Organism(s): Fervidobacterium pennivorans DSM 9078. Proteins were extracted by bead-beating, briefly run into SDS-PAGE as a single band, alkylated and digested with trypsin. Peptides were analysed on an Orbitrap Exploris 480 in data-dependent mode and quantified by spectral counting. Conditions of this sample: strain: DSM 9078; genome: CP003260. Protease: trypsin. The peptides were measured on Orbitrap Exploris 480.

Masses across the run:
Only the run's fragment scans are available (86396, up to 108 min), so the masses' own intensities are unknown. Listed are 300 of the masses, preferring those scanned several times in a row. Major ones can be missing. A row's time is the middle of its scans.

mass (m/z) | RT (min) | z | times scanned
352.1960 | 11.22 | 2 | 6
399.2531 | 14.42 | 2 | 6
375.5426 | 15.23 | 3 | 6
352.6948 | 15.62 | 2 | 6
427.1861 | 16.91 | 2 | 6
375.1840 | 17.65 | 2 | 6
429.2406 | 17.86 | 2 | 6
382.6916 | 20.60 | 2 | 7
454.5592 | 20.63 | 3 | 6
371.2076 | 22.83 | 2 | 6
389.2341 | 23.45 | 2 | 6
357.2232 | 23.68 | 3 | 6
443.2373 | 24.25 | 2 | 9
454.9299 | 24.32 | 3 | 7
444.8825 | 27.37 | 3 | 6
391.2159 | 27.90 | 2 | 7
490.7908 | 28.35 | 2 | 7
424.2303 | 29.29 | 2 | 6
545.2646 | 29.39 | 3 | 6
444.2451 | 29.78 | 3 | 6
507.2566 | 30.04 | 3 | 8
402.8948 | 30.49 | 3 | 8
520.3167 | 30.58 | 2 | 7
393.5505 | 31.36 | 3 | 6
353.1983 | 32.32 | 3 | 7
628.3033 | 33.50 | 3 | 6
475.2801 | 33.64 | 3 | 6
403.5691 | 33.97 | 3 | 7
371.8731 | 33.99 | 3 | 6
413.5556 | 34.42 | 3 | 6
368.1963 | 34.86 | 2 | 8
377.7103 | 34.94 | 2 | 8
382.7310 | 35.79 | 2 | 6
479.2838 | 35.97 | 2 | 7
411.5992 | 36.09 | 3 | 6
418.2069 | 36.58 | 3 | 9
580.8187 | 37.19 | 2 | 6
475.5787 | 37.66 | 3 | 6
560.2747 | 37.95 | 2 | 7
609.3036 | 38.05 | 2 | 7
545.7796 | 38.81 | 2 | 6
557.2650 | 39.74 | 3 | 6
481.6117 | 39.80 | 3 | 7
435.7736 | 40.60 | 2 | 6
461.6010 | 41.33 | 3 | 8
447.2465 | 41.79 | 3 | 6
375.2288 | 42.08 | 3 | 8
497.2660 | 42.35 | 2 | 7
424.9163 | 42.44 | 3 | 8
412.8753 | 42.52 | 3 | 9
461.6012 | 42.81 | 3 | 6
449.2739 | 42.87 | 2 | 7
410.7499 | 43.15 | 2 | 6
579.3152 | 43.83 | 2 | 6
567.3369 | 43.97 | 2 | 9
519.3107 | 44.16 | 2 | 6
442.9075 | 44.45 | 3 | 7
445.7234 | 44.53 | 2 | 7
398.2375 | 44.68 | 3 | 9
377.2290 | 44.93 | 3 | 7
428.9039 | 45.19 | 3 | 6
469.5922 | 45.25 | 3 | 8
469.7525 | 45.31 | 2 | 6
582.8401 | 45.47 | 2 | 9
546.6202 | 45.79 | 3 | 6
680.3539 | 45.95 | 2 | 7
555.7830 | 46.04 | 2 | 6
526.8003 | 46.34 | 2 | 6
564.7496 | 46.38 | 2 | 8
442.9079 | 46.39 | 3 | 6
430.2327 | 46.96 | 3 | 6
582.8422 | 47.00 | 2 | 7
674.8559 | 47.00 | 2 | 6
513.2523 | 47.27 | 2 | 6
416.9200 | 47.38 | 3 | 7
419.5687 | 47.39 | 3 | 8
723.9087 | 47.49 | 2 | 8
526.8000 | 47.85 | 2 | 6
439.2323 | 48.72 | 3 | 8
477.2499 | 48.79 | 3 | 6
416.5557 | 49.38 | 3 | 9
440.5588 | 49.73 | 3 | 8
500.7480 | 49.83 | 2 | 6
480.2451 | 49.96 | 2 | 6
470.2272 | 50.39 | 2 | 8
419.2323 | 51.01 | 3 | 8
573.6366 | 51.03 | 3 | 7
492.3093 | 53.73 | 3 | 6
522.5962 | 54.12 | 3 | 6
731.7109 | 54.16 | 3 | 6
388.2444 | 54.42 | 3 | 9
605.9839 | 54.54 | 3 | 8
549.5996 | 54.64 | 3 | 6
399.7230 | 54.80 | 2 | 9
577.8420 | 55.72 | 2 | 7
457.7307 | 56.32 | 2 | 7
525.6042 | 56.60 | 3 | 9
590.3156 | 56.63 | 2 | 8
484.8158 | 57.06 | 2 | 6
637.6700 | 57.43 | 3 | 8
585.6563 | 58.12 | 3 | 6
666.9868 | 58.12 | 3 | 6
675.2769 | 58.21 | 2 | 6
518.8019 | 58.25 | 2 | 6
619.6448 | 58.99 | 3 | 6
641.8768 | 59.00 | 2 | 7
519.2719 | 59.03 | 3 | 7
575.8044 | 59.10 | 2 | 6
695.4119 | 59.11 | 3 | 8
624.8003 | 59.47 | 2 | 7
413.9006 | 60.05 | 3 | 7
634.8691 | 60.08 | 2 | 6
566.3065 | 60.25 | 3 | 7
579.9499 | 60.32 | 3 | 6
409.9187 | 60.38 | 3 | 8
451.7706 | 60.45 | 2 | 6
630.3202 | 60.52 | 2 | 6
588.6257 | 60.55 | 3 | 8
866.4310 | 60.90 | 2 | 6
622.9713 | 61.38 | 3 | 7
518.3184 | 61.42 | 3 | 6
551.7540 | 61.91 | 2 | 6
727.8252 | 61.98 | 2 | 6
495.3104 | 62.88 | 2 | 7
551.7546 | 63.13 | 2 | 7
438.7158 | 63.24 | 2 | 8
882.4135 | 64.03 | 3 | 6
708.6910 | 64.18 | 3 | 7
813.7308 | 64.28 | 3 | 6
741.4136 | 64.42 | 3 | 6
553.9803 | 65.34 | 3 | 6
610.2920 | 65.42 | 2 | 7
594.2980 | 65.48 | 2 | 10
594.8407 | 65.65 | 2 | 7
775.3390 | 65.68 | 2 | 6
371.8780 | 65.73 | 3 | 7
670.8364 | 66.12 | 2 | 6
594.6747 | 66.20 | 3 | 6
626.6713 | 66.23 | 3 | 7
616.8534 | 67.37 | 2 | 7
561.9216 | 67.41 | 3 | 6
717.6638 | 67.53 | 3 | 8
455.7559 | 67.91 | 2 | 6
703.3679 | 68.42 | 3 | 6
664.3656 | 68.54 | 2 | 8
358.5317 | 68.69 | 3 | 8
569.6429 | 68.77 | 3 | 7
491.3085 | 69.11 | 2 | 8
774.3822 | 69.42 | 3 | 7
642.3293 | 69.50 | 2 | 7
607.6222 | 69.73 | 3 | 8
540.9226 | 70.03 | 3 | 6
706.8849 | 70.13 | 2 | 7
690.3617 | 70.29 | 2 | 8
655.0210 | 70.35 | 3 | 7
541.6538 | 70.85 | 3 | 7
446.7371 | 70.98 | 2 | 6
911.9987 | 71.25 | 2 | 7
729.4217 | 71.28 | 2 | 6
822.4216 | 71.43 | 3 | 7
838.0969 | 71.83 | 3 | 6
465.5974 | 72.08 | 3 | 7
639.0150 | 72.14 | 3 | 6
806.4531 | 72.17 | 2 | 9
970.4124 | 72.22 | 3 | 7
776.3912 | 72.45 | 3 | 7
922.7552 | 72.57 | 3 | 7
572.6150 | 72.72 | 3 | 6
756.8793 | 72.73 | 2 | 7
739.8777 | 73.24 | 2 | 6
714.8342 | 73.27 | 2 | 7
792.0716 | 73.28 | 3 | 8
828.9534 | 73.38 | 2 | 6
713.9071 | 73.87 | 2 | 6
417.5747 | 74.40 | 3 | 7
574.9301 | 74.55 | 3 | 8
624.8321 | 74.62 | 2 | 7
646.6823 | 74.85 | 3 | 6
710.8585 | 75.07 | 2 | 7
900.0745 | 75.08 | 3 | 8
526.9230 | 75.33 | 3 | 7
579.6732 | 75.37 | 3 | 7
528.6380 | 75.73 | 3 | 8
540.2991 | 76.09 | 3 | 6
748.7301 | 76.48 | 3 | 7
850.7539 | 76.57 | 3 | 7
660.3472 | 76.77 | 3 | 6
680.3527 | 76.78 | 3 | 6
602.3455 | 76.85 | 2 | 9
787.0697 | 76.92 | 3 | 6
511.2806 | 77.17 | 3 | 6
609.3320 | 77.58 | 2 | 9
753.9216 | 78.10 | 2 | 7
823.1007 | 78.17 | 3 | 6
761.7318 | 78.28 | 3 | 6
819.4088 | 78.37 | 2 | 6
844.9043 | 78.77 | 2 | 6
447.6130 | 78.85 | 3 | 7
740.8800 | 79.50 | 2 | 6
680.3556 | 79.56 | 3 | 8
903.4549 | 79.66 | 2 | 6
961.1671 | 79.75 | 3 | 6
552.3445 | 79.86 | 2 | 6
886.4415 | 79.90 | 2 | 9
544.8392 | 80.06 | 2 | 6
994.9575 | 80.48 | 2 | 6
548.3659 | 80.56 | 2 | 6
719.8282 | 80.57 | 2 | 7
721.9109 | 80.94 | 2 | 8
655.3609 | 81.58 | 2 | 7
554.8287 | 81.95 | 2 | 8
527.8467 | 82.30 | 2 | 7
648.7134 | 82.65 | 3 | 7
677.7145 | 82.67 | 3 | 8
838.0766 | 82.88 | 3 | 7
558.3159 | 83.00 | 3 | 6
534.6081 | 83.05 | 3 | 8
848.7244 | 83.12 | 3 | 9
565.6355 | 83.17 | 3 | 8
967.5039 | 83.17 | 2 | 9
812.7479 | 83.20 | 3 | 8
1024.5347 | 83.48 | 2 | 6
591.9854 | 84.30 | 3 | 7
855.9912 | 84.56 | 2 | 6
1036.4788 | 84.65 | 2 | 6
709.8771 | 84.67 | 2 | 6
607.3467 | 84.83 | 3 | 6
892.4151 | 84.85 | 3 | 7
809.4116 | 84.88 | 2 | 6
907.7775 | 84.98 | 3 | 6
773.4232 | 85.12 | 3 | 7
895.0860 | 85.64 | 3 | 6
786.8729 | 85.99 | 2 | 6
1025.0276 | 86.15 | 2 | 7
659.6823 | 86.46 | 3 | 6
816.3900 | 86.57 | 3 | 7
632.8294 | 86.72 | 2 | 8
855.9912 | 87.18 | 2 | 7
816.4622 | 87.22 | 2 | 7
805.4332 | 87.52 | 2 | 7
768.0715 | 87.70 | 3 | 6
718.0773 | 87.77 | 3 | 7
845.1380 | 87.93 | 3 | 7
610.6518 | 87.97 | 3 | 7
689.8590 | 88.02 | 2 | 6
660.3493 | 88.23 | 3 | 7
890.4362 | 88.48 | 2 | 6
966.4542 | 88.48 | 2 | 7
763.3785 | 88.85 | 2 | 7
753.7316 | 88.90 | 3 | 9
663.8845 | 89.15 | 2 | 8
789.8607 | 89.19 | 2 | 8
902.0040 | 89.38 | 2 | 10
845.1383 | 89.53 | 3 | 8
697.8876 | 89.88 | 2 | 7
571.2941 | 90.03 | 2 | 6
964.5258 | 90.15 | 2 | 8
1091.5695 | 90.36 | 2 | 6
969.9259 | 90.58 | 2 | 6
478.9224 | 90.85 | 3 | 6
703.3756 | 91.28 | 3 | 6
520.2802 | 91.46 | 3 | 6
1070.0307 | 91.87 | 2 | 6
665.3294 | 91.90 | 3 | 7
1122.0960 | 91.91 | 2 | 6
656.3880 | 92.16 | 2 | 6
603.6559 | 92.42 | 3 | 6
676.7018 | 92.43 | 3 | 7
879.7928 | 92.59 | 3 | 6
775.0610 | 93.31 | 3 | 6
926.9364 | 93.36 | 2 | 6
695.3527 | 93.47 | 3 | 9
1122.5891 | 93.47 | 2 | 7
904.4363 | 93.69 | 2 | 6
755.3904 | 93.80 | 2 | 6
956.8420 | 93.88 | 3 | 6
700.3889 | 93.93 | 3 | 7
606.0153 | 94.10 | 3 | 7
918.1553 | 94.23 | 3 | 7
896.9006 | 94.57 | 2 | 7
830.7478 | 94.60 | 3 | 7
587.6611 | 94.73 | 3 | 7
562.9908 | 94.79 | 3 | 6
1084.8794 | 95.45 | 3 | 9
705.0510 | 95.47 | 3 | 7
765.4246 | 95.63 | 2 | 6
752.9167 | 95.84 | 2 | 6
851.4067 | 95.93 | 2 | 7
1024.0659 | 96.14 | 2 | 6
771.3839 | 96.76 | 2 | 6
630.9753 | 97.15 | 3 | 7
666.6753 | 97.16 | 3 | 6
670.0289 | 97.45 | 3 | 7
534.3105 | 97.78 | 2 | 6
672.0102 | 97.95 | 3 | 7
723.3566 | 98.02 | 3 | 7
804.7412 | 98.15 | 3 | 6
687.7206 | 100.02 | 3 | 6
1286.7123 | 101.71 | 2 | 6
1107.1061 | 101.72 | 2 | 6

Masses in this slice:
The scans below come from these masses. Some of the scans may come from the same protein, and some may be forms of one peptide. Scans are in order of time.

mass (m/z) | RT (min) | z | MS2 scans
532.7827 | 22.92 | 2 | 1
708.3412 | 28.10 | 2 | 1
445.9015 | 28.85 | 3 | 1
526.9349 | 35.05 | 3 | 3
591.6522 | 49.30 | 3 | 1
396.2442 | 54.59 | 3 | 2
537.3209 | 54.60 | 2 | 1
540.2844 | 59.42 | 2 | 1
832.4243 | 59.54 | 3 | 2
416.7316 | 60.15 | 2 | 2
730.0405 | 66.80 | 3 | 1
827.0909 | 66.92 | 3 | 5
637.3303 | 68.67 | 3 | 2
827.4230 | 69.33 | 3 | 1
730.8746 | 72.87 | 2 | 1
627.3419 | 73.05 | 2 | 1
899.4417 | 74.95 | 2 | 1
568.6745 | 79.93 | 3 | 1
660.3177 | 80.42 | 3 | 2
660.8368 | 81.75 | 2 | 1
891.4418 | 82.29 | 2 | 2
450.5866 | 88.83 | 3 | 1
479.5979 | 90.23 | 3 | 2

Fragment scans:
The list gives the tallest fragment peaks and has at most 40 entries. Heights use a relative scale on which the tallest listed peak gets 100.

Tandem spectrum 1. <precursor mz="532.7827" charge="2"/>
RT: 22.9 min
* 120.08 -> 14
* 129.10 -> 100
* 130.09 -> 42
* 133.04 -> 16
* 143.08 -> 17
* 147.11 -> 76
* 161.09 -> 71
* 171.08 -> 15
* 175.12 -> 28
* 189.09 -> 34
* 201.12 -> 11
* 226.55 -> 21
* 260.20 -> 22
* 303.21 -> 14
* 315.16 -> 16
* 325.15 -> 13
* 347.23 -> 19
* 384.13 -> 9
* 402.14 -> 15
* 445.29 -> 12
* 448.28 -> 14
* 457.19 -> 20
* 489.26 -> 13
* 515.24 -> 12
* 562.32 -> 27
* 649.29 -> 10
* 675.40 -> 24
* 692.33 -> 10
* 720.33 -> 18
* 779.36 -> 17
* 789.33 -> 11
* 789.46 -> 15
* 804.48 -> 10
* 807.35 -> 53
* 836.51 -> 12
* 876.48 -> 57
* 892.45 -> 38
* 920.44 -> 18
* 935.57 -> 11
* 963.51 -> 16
Fragment ions: 147.11: y1, 260.20: y2, 347.23: y3, 448.28: y4, 562.32: y5, 675.40: y6, 789.46: y7, 876.48: y8, 963.51: y9, 189.09: b2, 129.10: y1-18, 130.09: y1-17, 171.08: b2-18, 161.09: a2, 201.12: int SL
Plausible peptides:
#1 TSSNLNTSLK, 99%
From: Bacterial capsule synthesis protein PGA_cap (Ferpe_1145, H9UCK3)
Likely interfering peptide: RGGAFC(cam)ASIK (2+, m/z 533.78): 489.26: b5, 649.29: b6, 720.33: b7, 807.35: b8, 920.44: b9

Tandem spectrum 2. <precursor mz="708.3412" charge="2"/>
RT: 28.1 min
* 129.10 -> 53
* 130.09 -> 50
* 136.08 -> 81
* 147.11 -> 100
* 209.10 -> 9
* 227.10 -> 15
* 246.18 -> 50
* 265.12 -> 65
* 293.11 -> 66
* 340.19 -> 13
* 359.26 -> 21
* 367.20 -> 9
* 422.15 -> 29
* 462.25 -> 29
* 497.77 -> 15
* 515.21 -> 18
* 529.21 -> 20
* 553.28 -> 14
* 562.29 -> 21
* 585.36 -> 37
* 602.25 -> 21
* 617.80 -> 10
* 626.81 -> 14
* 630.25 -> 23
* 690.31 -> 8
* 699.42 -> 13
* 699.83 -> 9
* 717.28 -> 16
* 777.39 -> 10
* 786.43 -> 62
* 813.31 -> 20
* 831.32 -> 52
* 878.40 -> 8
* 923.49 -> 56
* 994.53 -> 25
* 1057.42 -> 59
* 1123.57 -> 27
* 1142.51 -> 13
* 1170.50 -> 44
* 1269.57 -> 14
Fragment ions: -
Plausible peptides: not identified

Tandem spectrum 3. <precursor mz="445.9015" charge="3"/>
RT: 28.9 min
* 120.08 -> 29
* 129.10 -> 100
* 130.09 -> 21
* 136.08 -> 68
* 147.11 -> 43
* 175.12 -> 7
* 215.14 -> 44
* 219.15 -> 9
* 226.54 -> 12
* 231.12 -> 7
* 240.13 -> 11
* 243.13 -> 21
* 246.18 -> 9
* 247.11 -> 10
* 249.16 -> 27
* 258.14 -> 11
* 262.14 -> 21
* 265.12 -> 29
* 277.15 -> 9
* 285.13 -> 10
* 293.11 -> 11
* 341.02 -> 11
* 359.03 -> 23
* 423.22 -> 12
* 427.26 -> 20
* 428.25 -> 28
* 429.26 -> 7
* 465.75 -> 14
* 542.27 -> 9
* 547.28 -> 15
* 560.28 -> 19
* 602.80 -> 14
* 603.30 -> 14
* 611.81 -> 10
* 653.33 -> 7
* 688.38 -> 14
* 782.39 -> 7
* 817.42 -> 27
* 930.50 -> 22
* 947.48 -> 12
Fragment ions: 147.11: y1, 423.22: y3, 560.28: y4, 688.38: y5, 817.42: y6, 930.50: y7, 465.75: y7^2, 547.28: y8^2, 611.81: y9^2, 243.13: b2, 129.10: y1-18, 130.09: y1-17, 258.14: y2-18, 542.27: y4-18, 602.80: y9-18^2, 215.14: a2, 249.16: int YL-28, 265.12: int EY-28, 277.15: int YL, 285.13: int HF, 293.11: int EY, 120.08: immonium F, 136.08: immonium Y, 603.30: y9-18^2+i
Plausible peptides:
#1 IEYLEKHFEK, 99%
From: Beta-glucosidase (Ferpe_0040, H9U9K9)

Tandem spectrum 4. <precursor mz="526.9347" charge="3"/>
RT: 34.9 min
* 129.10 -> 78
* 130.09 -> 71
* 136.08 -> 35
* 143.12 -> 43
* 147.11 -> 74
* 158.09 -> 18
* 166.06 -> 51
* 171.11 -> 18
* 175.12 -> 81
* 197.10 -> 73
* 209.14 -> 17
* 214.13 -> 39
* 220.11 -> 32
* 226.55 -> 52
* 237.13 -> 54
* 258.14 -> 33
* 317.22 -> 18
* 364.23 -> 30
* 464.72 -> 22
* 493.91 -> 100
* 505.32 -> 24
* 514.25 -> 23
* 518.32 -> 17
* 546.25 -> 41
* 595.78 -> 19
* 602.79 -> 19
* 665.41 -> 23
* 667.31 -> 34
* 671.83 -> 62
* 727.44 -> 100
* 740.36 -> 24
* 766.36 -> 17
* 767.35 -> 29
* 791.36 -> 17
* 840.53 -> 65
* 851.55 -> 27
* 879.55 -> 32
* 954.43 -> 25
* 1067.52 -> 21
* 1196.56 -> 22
Fragment ions: 147.11: y1, 671.83: y10^2, 740.36: y11^2, 493.91: y11^3, 237.13: b2, 514.25: b8^2, 595.78: b9^2, 129.10: y1-18, 130.09: y1-17, 258.14: y2-18, 209.14: a2, 136.08: immonium Y
Plausible peptides:
#1 VHDNYRIEYLEK, 90%
From: Beta-glucosidase (Ferpe_0040, H9U9K9)

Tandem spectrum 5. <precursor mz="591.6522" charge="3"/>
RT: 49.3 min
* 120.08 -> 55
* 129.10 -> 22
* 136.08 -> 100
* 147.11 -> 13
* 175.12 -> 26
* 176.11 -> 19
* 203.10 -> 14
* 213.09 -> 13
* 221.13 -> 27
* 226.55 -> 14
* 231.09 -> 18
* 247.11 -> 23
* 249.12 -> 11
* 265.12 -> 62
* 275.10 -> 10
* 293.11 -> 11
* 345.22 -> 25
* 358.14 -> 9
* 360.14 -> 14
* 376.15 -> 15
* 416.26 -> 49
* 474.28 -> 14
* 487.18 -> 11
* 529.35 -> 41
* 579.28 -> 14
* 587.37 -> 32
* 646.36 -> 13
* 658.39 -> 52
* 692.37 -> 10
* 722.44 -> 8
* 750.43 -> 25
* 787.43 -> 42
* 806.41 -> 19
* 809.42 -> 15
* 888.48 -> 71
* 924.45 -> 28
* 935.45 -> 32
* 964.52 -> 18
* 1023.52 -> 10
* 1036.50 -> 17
Fragment ions: 175.12: y1, 646.36: y5, 809.42: y6, 924.45: y7, 1023.52: y8, 474.28: b4, 587.37: b5, 750.43: b6, 964.52: b8, 722.44: a6, 120.08: immonium F, 136.08: immonium Y
Plausible peptides:
#1 RFGIIYVDYNTQKR, 99%
From: Beta-glucosidase (Ferpe_0040, H9U9K9)
Likely interfering peptide: EYTEEIAGIR (2+, m/z 590.80): 293.11: b2, 345.22: y3, 416.26: y4, 529.35: y5, 658.39: y6, 787.43: y7, 888.48: y8

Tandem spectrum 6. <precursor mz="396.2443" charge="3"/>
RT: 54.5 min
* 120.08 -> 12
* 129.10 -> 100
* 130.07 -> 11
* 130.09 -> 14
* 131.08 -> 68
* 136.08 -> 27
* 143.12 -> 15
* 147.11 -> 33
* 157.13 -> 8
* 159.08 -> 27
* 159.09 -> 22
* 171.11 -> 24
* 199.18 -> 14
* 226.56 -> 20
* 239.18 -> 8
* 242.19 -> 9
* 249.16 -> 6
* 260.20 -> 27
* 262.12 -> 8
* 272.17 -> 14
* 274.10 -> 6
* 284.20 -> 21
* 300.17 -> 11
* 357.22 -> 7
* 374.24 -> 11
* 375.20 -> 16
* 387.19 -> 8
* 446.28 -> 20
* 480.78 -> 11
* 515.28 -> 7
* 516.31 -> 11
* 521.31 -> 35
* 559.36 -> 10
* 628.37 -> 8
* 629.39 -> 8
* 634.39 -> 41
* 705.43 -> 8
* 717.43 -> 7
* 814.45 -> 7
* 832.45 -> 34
Fragment ions: 147.11: y1, 260.20: y2, 446.28: y3, 559.36: y4, 717.43: y6, 832.45: y7, 480.78: y8^2, 628.37: b6, 129.10: y1-18, 130.09: y1-17, 242.19: y2-18, 814.45: y7-18, 199.18: a2, 274.10: int DSA, 357.22: int LKD, 387.19: int DSAL, 159.09: immonium W
Plausible peptides:
#1 ILKDSALWLK, 99%
From: Beta-glucosidase (Ferpe_0040, H9U9K9)

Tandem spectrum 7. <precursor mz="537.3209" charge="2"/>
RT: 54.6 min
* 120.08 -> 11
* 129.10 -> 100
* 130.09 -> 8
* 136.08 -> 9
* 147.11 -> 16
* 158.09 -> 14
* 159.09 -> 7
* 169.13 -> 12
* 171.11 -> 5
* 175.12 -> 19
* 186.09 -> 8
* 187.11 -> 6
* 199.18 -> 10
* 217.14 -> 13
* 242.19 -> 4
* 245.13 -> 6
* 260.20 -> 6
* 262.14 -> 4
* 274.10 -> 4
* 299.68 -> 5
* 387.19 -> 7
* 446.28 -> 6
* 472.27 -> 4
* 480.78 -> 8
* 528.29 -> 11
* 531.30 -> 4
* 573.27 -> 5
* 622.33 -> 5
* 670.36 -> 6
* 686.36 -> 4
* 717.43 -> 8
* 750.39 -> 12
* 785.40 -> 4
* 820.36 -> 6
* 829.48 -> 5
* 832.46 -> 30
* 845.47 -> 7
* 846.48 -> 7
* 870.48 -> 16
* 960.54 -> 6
Relative to scan 6, this peptide measures about 113.08 Da lighter. The peaks in common include that scan's y1, y2, y3, y6, y7 and y8^2.
Fragment ions: 147.11: y1, 260.20: y2, 446.28: y3, 717.43: y6, 832.46: y7, 960.54: y8, 480.78: y8^2, 242.19: b2, 129.10: y1-18, 130.09: y1-17, 472.27: y8-17^2, 274.10: int DSA, 387.19: int DSAL, 159.09: immonium W
Plausible peptides:
#1 LKDSALWLK, 99%
From: Beta-glucosidase (Ferpe_0040, H9U9K9)

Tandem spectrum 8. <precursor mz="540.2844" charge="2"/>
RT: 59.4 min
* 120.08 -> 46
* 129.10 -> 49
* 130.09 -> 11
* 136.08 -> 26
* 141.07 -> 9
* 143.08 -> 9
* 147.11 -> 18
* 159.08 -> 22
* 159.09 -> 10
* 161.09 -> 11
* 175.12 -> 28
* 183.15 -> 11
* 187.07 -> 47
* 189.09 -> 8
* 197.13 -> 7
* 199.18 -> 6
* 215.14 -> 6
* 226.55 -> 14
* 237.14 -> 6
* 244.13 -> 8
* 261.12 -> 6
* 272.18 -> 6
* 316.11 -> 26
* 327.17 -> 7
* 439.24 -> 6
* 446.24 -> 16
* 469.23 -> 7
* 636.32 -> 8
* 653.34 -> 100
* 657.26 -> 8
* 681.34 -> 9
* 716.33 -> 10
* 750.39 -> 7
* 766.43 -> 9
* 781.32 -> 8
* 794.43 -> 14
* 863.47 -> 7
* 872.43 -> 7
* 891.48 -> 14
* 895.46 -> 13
Fragment ions: 147.11: y1, 681.34: y5, 794.43: y6, 891.48: y7, 446.24: y7^2, 189.09: b2, 129.10: y1-18, 130.09: y1-17, 161.09: a2, 136.08: immonium Y
Plausible peptides:
#1 STPLEELYK, 99%
From: Bacterial capsule synthesis protein PGA_cap (Ferpe_1145, H9UCK3)
Likely interfering peptide: GEEIPYFAR (2+, m/z 541.27): 175.12: y1, 187.07: b2, 316.11: b3, 653.34: y5, 766.43: y6, 895.46: y7

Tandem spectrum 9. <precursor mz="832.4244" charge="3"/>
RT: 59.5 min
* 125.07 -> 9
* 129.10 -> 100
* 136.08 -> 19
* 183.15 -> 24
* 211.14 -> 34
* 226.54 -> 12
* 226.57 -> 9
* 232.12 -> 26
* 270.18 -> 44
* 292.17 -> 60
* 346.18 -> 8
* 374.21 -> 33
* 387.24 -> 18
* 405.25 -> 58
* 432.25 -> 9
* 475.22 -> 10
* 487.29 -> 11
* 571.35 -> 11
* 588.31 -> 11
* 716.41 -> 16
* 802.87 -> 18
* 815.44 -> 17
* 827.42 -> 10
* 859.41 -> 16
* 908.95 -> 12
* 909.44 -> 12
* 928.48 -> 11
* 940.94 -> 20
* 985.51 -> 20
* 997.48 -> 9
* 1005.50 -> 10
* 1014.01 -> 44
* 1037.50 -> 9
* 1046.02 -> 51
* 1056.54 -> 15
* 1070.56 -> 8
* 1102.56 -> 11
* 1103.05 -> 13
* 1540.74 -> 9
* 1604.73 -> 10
Fragment ions: 346.18: y3, 475.22: y4, 588.31: y5, 716.41: y6, 928.48: y8, 985.51: y9, 1056.54: y10, 1604.73: y15, 802.87: y15^2, 859.41: y16^2, 940.94: y17^2, 997.48: y18^2, 1046.02: y19^2, 1102.56: y20^2, 292.17: b2, 405.25: b3, 1540.74: y15-64, 827.42: y16-64^2, 1014.01: y19-64^2, 1037.50: y19-17^2, 1070.56: y20-64^2, 387.24: b3-18, 183.15: int LP-28, 211.14: int LP, 374.21: int PLY, 487.29: int LPLY, 136.08: immonium Y
Plausible peptides:
#1 YKLPLYITENGM(ox)AGPDKLENGR, 99%
From: Beta-glucosidase (Ferpe_0040, H9U9K9)

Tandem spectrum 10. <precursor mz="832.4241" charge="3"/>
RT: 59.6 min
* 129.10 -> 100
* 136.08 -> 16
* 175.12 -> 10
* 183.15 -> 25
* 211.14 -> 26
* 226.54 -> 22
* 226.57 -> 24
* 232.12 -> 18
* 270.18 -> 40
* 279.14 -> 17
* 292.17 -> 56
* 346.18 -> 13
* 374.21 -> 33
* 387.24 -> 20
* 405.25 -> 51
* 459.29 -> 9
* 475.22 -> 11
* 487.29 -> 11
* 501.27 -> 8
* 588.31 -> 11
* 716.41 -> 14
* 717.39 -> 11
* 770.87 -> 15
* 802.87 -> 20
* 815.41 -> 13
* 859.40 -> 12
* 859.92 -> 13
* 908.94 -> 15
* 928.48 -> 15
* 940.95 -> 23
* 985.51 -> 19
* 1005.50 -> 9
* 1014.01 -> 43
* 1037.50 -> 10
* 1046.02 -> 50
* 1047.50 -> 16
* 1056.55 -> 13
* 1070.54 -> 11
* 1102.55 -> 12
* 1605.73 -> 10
The same precursor as scan 9 and at about the same time. The peaks in common include that scan's y8, y9, y10, y15^2, y16^2, y17^2, y19^2 and y20^2.
Fragment ions: 175.12: y1, 346.18: y3, 475.22: y4, 588.31: y5, 716.41: y6, 928.48: y8, 985.51: y9, 1056.55: y10, 802.87: y15^2, 859.40: y16^2, 940.95: y17^2, 1046.02: y19^2, 1102.55: y20^2, 292.17: b2, 405.25: b3, 770.87: y15-64^2, 1014.01: y19-64^2, 1037.50: y19-17^2, 387.24: b3-18, 183.15: int LP-28, 211.14: int LP, 374.21: int PLY, 487.29: int LPLY, 136.08: immonium Y
Plausible peptides:
#1 YKLPLYITENGM(ox)AGPDKLENGR, 99%
From: Beta-glucosidase (Ferpe_0040, H9U9K9)

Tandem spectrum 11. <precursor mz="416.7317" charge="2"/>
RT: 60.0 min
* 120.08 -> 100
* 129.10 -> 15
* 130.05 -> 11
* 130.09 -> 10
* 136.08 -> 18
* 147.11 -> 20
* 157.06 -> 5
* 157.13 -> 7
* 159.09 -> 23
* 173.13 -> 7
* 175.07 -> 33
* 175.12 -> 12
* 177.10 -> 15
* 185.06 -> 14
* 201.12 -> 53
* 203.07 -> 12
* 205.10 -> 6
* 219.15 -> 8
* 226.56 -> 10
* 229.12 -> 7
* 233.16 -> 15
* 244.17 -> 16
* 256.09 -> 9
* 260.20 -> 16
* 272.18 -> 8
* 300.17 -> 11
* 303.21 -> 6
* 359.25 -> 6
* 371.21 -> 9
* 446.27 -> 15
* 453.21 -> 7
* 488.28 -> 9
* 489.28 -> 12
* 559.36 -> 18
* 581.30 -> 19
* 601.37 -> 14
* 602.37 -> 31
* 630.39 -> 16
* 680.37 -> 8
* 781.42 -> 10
Against scan 7, this peptide measures about 241.18 Da lighter. The peaks in common include that scan's y1, y2 and y3.
Fragment ions: 147.11: y1, 260.20: y2, 446.27: y3, 559.36: y4, 630.39: y5, 203.07: b2, 129.10: y1-18, 130.09: y1-17, 185.06: b2-18, 256.09: b3-18, 175.07: a2, 371.21: int ALW, 159.09: immonium W
Plausible peptides:
#1 DSALWLK, 99%
From: Beta-glucosidase (Ferpe_0040, H9U9K9)

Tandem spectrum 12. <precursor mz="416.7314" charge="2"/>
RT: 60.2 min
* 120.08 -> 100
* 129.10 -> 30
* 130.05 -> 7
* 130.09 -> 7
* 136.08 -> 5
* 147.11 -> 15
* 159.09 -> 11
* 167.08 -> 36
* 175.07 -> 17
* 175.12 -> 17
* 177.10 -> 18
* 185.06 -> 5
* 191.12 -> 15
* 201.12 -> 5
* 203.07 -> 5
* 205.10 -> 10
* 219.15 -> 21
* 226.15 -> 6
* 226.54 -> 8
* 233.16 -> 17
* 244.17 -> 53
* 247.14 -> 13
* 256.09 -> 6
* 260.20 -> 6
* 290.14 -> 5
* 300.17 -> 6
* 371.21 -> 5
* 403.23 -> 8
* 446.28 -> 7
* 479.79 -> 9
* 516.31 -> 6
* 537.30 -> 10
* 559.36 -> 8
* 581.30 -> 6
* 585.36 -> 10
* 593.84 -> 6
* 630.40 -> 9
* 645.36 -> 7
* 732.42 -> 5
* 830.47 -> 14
Same precursor as scan 11 and at about the same time. Recurring here: scan 11's b2, y1, y2, y3, y4 and y5.
Fragment ions: 147.11: y1, 260.20: y2, 446.28: y3, 559.36: y4, 630.40: y5, 203.07: b2, 129.10: y1-18, 130.09: y1-17, 185.06: b2-18, 256.09: b3-18, 175.07: a2, 159.09: immonium W
Plausible peptides:
#1 DSALWLK, 99%
From: Beta-glucosidase (Ferpe_0040, H9U9K9)

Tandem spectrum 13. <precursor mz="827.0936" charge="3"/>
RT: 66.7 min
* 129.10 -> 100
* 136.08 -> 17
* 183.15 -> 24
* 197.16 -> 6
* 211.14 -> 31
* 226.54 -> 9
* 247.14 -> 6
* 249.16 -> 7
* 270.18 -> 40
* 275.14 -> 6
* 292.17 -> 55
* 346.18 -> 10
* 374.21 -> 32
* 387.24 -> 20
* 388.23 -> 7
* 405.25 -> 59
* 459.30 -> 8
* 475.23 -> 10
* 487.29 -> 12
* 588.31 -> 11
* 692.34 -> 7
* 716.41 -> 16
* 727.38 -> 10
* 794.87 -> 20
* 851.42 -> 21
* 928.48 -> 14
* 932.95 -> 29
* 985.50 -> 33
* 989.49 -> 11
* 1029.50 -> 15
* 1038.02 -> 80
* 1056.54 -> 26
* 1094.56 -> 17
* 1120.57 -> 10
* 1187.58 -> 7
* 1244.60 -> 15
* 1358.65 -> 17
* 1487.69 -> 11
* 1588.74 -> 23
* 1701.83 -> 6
Compared with scan 10, the neutral mass is about 15.99 Da lighter. Shared peaks include scan 10's b3, y3, y4, y5, y6, y8, y9 and y10. Moved by the same mass, divided by the ion's charge: that scan's y15^2 to 794.87, y16^2 to 851.42, y17^2 to 932.95, y19^2 to 1038.02, y20^2 to 1094.56.
Fragment ions: 346.18: y3, 475.23: y4, 588.31: y5, 716.41: y6, 928.48: y8, 985.50: y9, 1056.54: y10, 1187.58: y11, 1244.60: y12, 1358.65: y13, 1487.69: y14, 1588.74: y15, 794.87: y15^2, 1701.83: y16, 851.42: y16^2, 932.95: y17^2, 989.49: y18^2, 1038.02: y19^2, 692.34: y19^3, 1094.56: y20^2, 292.17: b2, 405.25: b3, 1029.50: y19-17^2, 275.14: b2-17, 387.24: b3-18, 183.15: int LP-28, 211.14: int LP, 374.21: int PLY, 487.29: int LPLY, 136.08: immonium Y
Plausible peptides:
#1 YKLPLYITENGMAGPDKLENGR, 99%
From: Beta-glucosidase (Ferpe_0040, H9U9K9)

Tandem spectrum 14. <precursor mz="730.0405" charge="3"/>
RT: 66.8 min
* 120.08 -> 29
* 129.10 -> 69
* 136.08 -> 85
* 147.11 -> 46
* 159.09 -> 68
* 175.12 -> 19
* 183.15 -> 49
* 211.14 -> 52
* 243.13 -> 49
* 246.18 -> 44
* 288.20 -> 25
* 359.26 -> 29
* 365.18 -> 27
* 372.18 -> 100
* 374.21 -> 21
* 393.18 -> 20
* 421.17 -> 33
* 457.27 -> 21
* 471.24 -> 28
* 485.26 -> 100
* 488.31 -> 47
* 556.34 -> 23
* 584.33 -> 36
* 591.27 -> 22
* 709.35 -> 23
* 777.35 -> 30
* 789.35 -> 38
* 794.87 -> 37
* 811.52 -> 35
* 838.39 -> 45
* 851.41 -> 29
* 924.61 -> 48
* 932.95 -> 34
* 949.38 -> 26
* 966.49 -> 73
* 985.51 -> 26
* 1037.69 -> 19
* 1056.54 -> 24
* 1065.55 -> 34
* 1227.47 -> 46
Relative to scan 13, this peptide measures about 291.16 Da lighter. Shared peaks include that scan's y9, y10, y15^2, y16^2 and y17^2.
Fragment ions: 175.12: y1, 985.51: y9, 1056.54: y10, 794.87: y15^2, 851.41: y16^2, 932.95: y17^2, 211.14: b2, 183.15: a2, 374.21: int PLY, 136.08: immonium Y
Plausible peptides:
#1 LPLYITENGMAGPDKLENGR, 90%
From: Beta-glucosidase (Ferpe_0040, H9U9K9)
Likely interfering peptide: RPQEYDC(cam)YDWWFC(cam)HK (3+, m/z 730.64): 147.11: y1, 591.27: y4, 777.35: y5, 789.35: b6, 949.38: b7, 1227.47: b9

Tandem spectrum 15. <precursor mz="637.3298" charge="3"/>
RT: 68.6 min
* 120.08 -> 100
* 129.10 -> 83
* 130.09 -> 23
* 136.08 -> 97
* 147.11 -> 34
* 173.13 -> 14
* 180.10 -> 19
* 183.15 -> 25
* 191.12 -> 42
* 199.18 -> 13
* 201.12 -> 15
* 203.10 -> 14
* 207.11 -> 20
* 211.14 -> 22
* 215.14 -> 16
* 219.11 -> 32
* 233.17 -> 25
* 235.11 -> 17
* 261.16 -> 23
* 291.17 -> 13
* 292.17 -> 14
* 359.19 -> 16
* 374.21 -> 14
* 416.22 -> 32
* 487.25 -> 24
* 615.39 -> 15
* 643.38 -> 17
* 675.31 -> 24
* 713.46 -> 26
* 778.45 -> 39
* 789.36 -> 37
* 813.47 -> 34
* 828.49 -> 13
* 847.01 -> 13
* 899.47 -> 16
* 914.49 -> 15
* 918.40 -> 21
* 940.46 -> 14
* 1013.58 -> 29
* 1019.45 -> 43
Relative to scan 13, the neutral mass is about 569.29 Da lighter. Shared peaks include scan 13's b2. Moved by the same mass: that scan's y6 to 147.11 (y1 here), y8 to 359.19 (y3 here), y9 to 416.22 (y4 here), y12 to 675.31 (y7 here), y13 to 789.36 (y8 here).
Fragment ions: 147.11: y1, 359.19: y3, 180.10: y3^2, 416.22: y4, 675.31: y7, 789.36: y8, 918.40: y9, 1019.45: y10, 292.17: b2, 615.39: b5, 778.45: b6, 129.10: y1-18, 130.09: y1-17, 374.21: int PLY, 136.08: immonium Y
Plausible peptides:
#1 YKLPLYITENGMAGPDK, 99%
From: Beta-glucosidase (Ferpe_0040, H9U9K9)

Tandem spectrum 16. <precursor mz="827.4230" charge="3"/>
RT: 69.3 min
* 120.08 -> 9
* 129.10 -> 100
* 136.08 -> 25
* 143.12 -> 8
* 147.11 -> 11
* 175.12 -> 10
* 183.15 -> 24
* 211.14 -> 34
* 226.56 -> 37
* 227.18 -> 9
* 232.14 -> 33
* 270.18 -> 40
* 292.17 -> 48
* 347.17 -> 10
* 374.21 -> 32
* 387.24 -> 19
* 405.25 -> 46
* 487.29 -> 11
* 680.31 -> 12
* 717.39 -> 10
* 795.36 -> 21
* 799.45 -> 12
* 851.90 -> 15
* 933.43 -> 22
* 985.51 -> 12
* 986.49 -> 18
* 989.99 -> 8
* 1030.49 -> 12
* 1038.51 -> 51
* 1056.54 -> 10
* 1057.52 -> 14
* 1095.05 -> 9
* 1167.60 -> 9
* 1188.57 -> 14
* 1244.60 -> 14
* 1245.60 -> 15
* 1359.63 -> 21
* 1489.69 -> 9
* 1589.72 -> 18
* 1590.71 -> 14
Against scan 13, this peptide measures about 0.99 Da heavier. Recurring here: that scan's b2 and b3. Moved by the same mass: scan 13's y3 to 347.17, y6 to 717.39, y9 to 986.49, y10 to 1057.52, y11 to 1188.57.
Fragment ions: 175.12: y1, 232.14: y2, 347.17: y3, 717.39: y6, 986.49: y9, 1057.52: y10, 1188.57: y11, 1245.60: y12, 1359.63: y13, 680.31: y13^2, 1589.72: y15, 795.36: y15^2, 851.90: y16^2, 933.43: y17^2, 989.99: y18^2, 1038.51: y19^2, 1095.05: y20^2, 292.17: b2, 405.25: b3, 387.24: b3-18, 183.15: int LP-28, 211.14: int LP, 374.21: int PLY, 487.29: int LPLY, 136.08: immonium Y
Plausible peptides:
#1 YKLPLYITENGMAGPDKLEN(deam)GR, 99%
From: Beta-glucosidase (Ferpe_0040, H9U9K9)

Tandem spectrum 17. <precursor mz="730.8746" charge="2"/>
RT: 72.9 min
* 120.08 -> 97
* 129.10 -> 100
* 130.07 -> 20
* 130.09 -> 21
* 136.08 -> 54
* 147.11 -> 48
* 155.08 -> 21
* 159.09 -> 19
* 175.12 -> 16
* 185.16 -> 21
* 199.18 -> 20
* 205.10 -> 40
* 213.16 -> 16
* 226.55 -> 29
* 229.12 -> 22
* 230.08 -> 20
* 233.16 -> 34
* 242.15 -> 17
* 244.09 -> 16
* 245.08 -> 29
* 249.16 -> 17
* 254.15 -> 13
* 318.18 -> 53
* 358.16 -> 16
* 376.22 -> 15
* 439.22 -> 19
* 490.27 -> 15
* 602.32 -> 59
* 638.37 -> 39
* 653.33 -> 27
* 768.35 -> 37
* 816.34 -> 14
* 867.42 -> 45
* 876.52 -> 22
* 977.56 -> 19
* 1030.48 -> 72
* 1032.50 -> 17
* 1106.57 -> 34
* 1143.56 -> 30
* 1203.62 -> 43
Fragment ions: 147.11: y1, 376.22: y3, 490.27: y4, 653.33: y5, 768.35: y6, 867.42: y7, 1030.48: y8, 1143.56: y9, 205.10: b2, 318.18: b3, 129.10: y1-18, 130.09: y1-17, 120.08: immonium F, 136.08: immonium Y
Plausible peptides:
#1 FGIIYVDYNTQK, 99%
From: Beta-glucosidase (Ferpe_0040, H9U9K9)

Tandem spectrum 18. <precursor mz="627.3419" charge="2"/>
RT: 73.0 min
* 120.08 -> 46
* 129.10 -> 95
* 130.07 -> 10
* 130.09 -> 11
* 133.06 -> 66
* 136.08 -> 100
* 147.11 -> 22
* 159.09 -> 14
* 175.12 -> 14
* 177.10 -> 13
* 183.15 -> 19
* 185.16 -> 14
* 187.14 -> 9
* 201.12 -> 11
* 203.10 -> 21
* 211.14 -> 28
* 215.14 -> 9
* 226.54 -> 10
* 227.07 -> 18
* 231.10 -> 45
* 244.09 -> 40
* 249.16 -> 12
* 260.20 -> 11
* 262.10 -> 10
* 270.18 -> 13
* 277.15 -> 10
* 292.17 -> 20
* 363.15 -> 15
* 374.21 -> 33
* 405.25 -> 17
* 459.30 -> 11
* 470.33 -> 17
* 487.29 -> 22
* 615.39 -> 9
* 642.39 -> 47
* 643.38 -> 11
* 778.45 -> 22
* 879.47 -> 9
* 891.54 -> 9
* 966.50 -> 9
Against scan 15, the neutral mass is about 656.30 Da lighter. Shared peaks include scan 15's b2, b5 and b6. Moved by the same mass: scan 15's y8 to 133.06 (y1 here), y9 to 262.10 (y2 here), y10 to 363.15 (y3 here).
Fragment ions: 133.06: y1, 262.10: y2, 363.15: y3, 292.17: b2, 405.25: b3, 615.39: b5, 778.45: b6, 891.54: b7, 244.09: y2-18, 374.21: int PLY, 487.29: int LPLY, 136.08: immonium Y
Plausible peptides:
#1 YKLPLYITEN, 99%
From: Beta-glucosidase (Ferpe_0040, H9U9K9)

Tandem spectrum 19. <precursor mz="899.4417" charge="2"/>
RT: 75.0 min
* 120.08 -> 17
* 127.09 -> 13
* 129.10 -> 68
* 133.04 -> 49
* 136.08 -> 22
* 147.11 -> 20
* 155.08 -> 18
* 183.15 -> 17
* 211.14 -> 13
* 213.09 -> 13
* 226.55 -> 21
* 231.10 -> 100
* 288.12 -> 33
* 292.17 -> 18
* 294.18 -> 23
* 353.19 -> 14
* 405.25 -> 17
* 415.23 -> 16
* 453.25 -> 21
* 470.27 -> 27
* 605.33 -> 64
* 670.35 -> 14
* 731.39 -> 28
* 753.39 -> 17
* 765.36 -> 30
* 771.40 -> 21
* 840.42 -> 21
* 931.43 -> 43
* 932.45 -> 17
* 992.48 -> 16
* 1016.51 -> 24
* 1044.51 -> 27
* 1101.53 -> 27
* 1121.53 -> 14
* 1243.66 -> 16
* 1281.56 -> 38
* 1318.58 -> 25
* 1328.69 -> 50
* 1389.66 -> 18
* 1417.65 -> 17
Fragment ions: 231.10: y2, 288.12: y3, 292.17: b2, 405.25: b3, 213.09: y2-18, 136.08: immonium Y
Plausible peptides:
#1 YKLPLYITENGM(ox)AGPD, 45%
#2 other, 55%
From: Beta-glucosidase (Ferpe_0040, H9U9K9), if the peptide is right

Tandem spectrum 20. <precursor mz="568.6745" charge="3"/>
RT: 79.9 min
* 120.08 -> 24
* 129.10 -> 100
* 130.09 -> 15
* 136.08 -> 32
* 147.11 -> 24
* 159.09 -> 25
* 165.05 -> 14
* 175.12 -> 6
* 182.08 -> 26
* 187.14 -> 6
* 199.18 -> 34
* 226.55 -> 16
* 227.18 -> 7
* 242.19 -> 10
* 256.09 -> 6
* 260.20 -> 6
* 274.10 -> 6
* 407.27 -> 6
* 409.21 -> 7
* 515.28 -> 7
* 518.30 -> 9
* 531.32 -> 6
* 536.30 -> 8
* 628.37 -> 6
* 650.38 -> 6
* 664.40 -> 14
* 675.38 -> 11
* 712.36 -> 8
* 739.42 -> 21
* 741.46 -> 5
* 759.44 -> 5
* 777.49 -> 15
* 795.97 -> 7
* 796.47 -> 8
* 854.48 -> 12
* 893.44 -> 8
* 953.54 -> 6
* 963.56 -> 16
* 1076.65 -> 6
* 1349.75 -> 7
Against scan 6, the neutral mass is about 517.29 Da heavier. Shared peaks include that scan's b6, y1 and y2. Shifted by that mass, divided by the ion's charge: scan 6's y3 to 963.56 (y7 here), y4 to 1076.65 (y8 here), y7 to 1349.75 (y11 here), y8^2 to 739.42 (y12^2 here).
Fragment ions: 147.11: y1, 260.20: y2, 407.27: y3, 536.30: y4, 664.40: y5, 777.49: y6, 963.56: y7, 1076.65: y8, 1349.75: y11, 675.38: y11^2, 739.42: y12^2, 795.97: y13^2, 227.18: b2, 628.37: b6, 129.10: y1-18, 130.09: y1-17, 242.19: y2-18, 518.30: y4-18, 199.18: a2, 256.09: int DSA-18, 274.10: int DSA, 120.08: immonium F, 159.09: immonium W, 796.47: y13^2+i
Plausible peptides:
#1 ILKDSALWLKEFLK, 99%
From: Beta-glucosidase (Ferpe_0040, H9U9K9)

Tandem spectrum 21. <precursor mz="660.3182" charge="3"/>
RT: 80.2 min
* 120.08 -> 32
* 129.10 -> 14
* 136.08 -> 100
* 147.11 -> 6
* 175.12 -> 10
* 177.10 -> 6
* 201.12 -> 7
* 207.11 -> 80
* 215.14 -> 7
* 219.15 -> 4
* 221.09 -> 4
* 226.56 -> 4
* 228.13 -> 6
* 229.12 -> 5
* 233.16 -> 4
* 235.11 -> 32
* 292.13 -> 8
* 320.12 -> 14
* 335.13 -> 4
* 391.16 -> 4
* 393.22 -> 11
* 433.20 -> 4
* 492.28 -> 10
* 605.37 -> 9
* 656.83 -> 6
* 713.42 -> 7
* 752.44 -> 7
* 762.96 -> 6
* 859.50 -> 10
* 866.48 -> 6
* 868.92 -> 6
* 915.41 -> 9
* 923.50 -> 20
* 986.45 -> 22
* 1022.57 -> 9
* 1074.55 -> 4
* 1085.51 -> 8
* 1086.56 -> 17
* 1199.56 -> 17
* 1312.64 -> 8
Fragment ions: 175.12: y1, 915.41: y7, 986.45: y8, 1085.51: y9, 1199.56: y10, 1312.64: y11, 656.83: y11^2, 235.11: b2, 292.13: b3, 207.11: a2, 201.12: int DI-28, 228.13: int IN, 229.12: int DI, 320.12: int GFD, 391.16: int AGFD, 433.20: int GFDI, 120.08: immonium F, 136.08: immonium Y
Plausible peptides:
#1 YAGFDIINVANNHM(ox)LDR, 99%
From: Bacterial capsule synthesis protein PGA_cap (Ferpe_1145, H9UCK3)
Likely interfering peptide: SFYGNFLVM(ox)VK (2+, m/z 660.84): 147.11: y1, 393.22: y3, 492.28: y4, 605.37: y5, 752.44: y6, 866.48: y7, 923.50: y8

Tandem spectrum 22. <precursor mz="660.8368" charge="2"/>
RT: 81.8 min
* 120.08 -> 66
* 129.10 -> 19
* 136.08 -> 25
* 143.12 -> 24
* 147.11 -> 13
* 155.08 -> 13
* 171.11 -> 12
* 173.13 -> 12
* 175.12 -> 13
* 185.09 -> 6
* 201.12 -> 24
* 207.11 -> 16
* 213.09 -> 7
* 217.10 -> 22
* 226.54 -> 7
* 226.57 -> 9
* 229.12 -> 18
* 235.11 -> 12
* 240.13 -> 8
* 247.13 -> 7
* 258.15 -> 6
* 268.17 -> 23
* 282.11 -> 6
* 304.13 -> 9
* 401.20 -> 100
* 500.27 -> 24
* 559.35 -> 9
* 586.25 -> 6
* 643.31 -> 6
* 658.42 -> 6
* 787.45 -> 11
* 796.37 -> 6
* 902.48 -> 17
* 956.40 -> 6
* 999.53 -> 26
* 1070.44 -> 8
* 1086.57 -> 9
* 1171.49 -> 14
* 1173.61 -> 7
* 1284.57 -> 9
Fragment ions: 147.11: y1, 559.35: y5, 658.42: y6, 787.45: y7, 902.48: y8, 999.53: y9, 500.27: y9^2, 1086.57: y10, 1173.61: y11, 235.11: b2, 129.10: y1-18, 217.10: b2-18, 304.13: b3-18, 207.11: a2, 120.08: immonium F
Plausible peptides:
#1 FSSPDEVLDALK, 85%
#2 FSSPDEVLDAIK, 15%
The sequence fits with Ile and with Leu.
From: Bacterial capsule synthesis protein PGA_cap (Ferpe_1145, H9UCK3)
Likely interfering peptide: GISIVEVLTNC(cam)HTYYGR (3+, m/z 661.33): 171.11: b2, 175.12: y1, 796.37: y6, 956.40: y7, 1171.49: y9, 1284.57: y10

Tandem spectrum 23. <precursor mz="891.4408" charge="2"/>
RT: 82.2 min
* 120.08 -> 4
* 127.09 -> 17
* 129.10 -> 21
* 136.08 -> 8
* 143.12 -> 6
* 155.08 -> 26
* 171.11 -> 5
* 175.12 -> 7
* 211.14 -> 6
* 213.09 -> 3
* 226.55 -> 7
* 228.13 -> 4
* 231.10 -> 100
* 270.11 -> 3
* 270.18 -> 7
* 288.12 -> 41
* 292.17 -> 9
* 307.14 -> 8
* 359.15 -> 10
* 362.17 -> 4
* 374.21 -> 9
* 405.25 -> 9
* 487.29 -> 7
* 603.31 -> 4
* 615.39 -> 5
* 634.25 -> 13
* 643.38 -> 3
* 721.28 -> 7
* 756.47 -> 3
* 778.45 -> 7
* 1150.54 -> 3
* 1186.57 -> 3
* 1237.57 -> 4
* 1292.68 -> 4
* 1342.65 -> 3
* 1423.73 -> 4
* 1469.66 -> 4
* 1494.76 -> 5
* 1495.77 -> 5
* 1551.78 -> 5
Relative to scan 15, the neutral mass is about 128.10 Da lighter. Shared peaks include that scan's b2, b5 and b6. Moved by the same mass: that scan's y3 to 231.10 (y2 here), y4 to 288.12 (y3 here).
Fragment ions: 231.10: y2, 288.12: y3, 359.15: y4, 292.17: b2, 405.25: b3, 615.39: b5, 778.45: b6, 1292.68: b11, 1423.73: b12, 1494.76: b13, 1551.78: b14, 213.09: y2-18, 270.11: y3-18, 127.09: int GP-28, 155.08: int GP, 211.14: int LP, 374.21: int PLY, 487.29: int LPLY, 136.08: immonium Y, 1495.77: b13+i
Plausible peptides:
#1 YKLPLYITENGMAGPD, 99%
From: Beta-glucosidase (Ferpe_0040, H9U9K9)

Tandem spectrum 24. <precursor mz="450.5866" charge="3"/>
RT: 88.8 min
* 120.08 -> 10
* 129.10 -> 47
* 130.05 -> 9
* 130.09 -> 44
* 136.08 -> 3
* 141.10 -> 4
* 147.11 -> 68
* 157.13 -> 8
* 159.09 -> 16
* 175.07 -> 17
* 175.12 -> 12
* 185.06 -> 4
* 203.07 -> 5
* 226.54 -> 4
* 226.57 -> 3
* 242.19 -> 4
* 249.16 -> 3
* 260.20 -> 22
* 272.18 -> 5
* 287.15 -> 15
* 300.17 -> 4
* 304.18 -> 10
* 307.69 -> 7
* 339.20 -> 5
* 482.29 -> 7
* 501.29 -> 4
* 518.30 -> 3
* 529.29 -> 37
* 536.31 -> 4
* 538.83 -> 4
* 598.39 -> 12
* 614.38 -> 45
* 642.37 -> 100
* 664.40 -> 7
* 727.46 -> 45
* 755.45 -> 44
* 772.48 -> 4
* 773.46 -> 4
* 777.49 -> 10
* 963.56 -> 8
Against scan 20, this peptide measures about 354.26 Da lighter. Shared peaks include that scan's y1, y2, y4, y5, y6 and y7.
Fragment ions: 147.11: y1, 260.20: y2, 536.31: y4, 664.40: y5, 777.49: y6, 963.56: y7, 482.29: y7^2, 538.83: y8^2, 203.07: b2, 129.10: y1-18, 130.09: y1-17, 242.19: y2-18, 518.30: y4-18, 185.06: b2-18, 175.07: a2, 120.08: immonium F, 159.09: immonium W
Plausible peptides:
#1 DSALWLKEFLK, 99%
From: Beta-glucosidase (Ferpe_0040, H9U9K9)

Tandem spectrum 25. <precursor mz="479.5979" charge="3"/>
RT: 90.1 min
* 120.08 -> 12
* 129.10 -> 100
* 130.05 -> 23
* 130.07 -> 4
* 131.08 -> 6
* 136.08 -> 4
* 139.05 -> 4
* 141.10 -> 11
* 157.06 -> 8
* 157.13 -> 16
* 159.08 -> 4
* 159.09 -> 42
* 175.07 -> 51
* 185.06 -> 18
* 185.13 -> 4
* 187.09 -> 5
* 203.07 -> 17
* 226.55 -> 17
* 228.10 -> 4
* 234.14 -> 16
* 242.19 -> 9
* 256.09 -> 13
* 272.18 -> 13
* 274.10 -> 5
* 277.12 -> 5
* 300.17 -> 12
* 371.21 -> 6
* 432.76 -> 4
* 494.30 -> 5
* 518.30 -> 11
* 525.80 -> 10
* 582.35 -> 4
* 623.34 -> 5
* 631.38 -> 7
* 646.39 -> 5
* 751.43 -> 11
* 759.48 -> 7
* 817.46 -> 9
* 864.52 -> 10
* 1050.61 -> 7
Compared with scan 24, the neutral mass is about 87.03 Da heavier. Recurring here: that scan's b2. Moved by the same mass: that scan's y1 to 234.14 (y2 here), y4 to 623.34 (y5 here), y5 to 751.43 (y6 here), y6 to 864.52 (y7 here), y7 to 1050.61 (y8 here).
Fragment ions: 234.14: y2, 494.30: y4, 623.34: y5, 751.43: y6, 864.52: y7, 432.76: y7^2, 1050.61: y8, 525.80: y8^2, 582.35: y9^2, 203.07: b2, 274.10: b3, 185.06: b2-18, 256.09: b3-18, 175.07: a2, 131.08: int SA-28, 157.13: int AL-28, 159.08: int SA, 185.13: int AL, 242.19: int LK, 272.18: int LW-28, 277.12: int EF, 300.17: int LW, 371.21: int ALW, 518.30: int LKEF, 120.08: immonium F, 159.09: immonium W
Plausible peptides:
#1 DSALWLKEFLKS, 99%
From: Beta-glucosidase (Ferpe_0040, H9U9K9)

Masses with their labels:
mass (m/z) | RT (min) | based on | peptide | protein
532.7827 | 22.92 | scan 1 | TSSNLNTSLK | Bacterial capsule synthesis protein PGA_cap (H9UCK3)
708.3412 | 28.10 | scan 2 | unknown | -
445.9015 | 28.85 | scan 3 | IEYLEKHFEK | Beta-glucosidase (H9U9K9)
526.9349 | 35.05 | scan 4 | VHDNYRIEYLEK | Beta-glucosidase (H9U9K9)
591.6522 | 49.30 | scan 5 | RFGIIYVDYNTQKR | Beta-glucosidase (H9U9K9)
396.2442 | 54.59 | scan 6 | ILKDSALWLK | Beta-glucosidase (H9U9K9)
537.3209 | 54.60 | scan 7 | LKDSALWLK | Beta-glucosidase (H9U9K9)
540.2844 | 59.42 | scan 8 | STPLEELYK | Bacterial capsule synthesis protein PGA_cap (H9UCK3)
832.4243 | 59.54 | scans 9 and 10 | YKLPLYITENGM(ox)AGPDKLENGR | Beta-glucosidase (H9U9K9)
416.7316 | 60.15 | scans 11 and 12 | DSALWLK | Beta-glucosidase (H9U9K9)
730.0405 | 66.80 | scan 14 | LPLYITENGMAGPDKLENGR | Beta-glucosidase (H9U9K9)
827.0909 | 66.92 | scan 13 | YKLPLYITENGMAGPDKLENGR | Beta-glucosidase (H9U9K9)
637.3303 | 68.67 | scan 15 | YKLPLYITENGMAGPDK | Beta-glucosidase (H9U9K9)
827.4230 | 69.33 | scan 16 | YKLPLYITENGMAGPDKLEN(deam)GR | Beta-glucosidase (H9U9K9)
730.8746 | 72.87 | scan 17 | FGIIYVDYNTQK | Beta-glucosidase (H9U9K9)
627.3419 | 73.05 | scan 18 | YKLPLYITEN | Beta-glucosidase (H9U9K9)
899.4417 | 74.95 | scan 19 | YKLPLYITENGM(ox)AGPD (only a guess) | Beta-glucosidase (H9U9K9), if the peptide is right
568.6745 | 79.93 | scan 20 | ILKDSALWLKEFLK | Beta-glucosidase (H9U9K9)
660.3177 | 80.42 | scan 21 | YAGFDIINVANNHM(ox)LDR | Bacterial capsule synthesis protein PGA_cap (H9UCK3)
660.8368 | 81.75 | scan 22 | FSSPDEVLDALK | Bacterial capsule synthesis protein PGA_cap (H9UCK3)
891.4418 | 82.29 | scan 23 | YKLPLYITENGMAGPD | Beta-glucosidase (H9U9K9)
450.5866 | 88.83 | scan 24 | DSALWLKEFLK | Beta-glucosidase (H9U9K9)
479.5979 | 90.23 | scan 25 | DSALWLKEFLKS | Beta-glucosidase (H9U9K9)

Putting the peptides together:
- Scans 1, 8, 21 and 22: 4 peptides of Bacterial capsule synthesis protein PGA_cap (Ferpe_1145, H9UCK3). These scans cover residues 99-127, 151-159 and 366-375 of its 390 residues.
- Scans 3, 4, 5, 6, 7, 9, 10, 11, 12, 13, 14, 15, 16, 17, 18, 20, 23, 24 and 25: 15 peptides of Beta-glucosidase (Ferpe_0040, H9U9K9). These scans cover residues 341-378 and 410-438 of its 438 residues. Scan 19 may belong here too.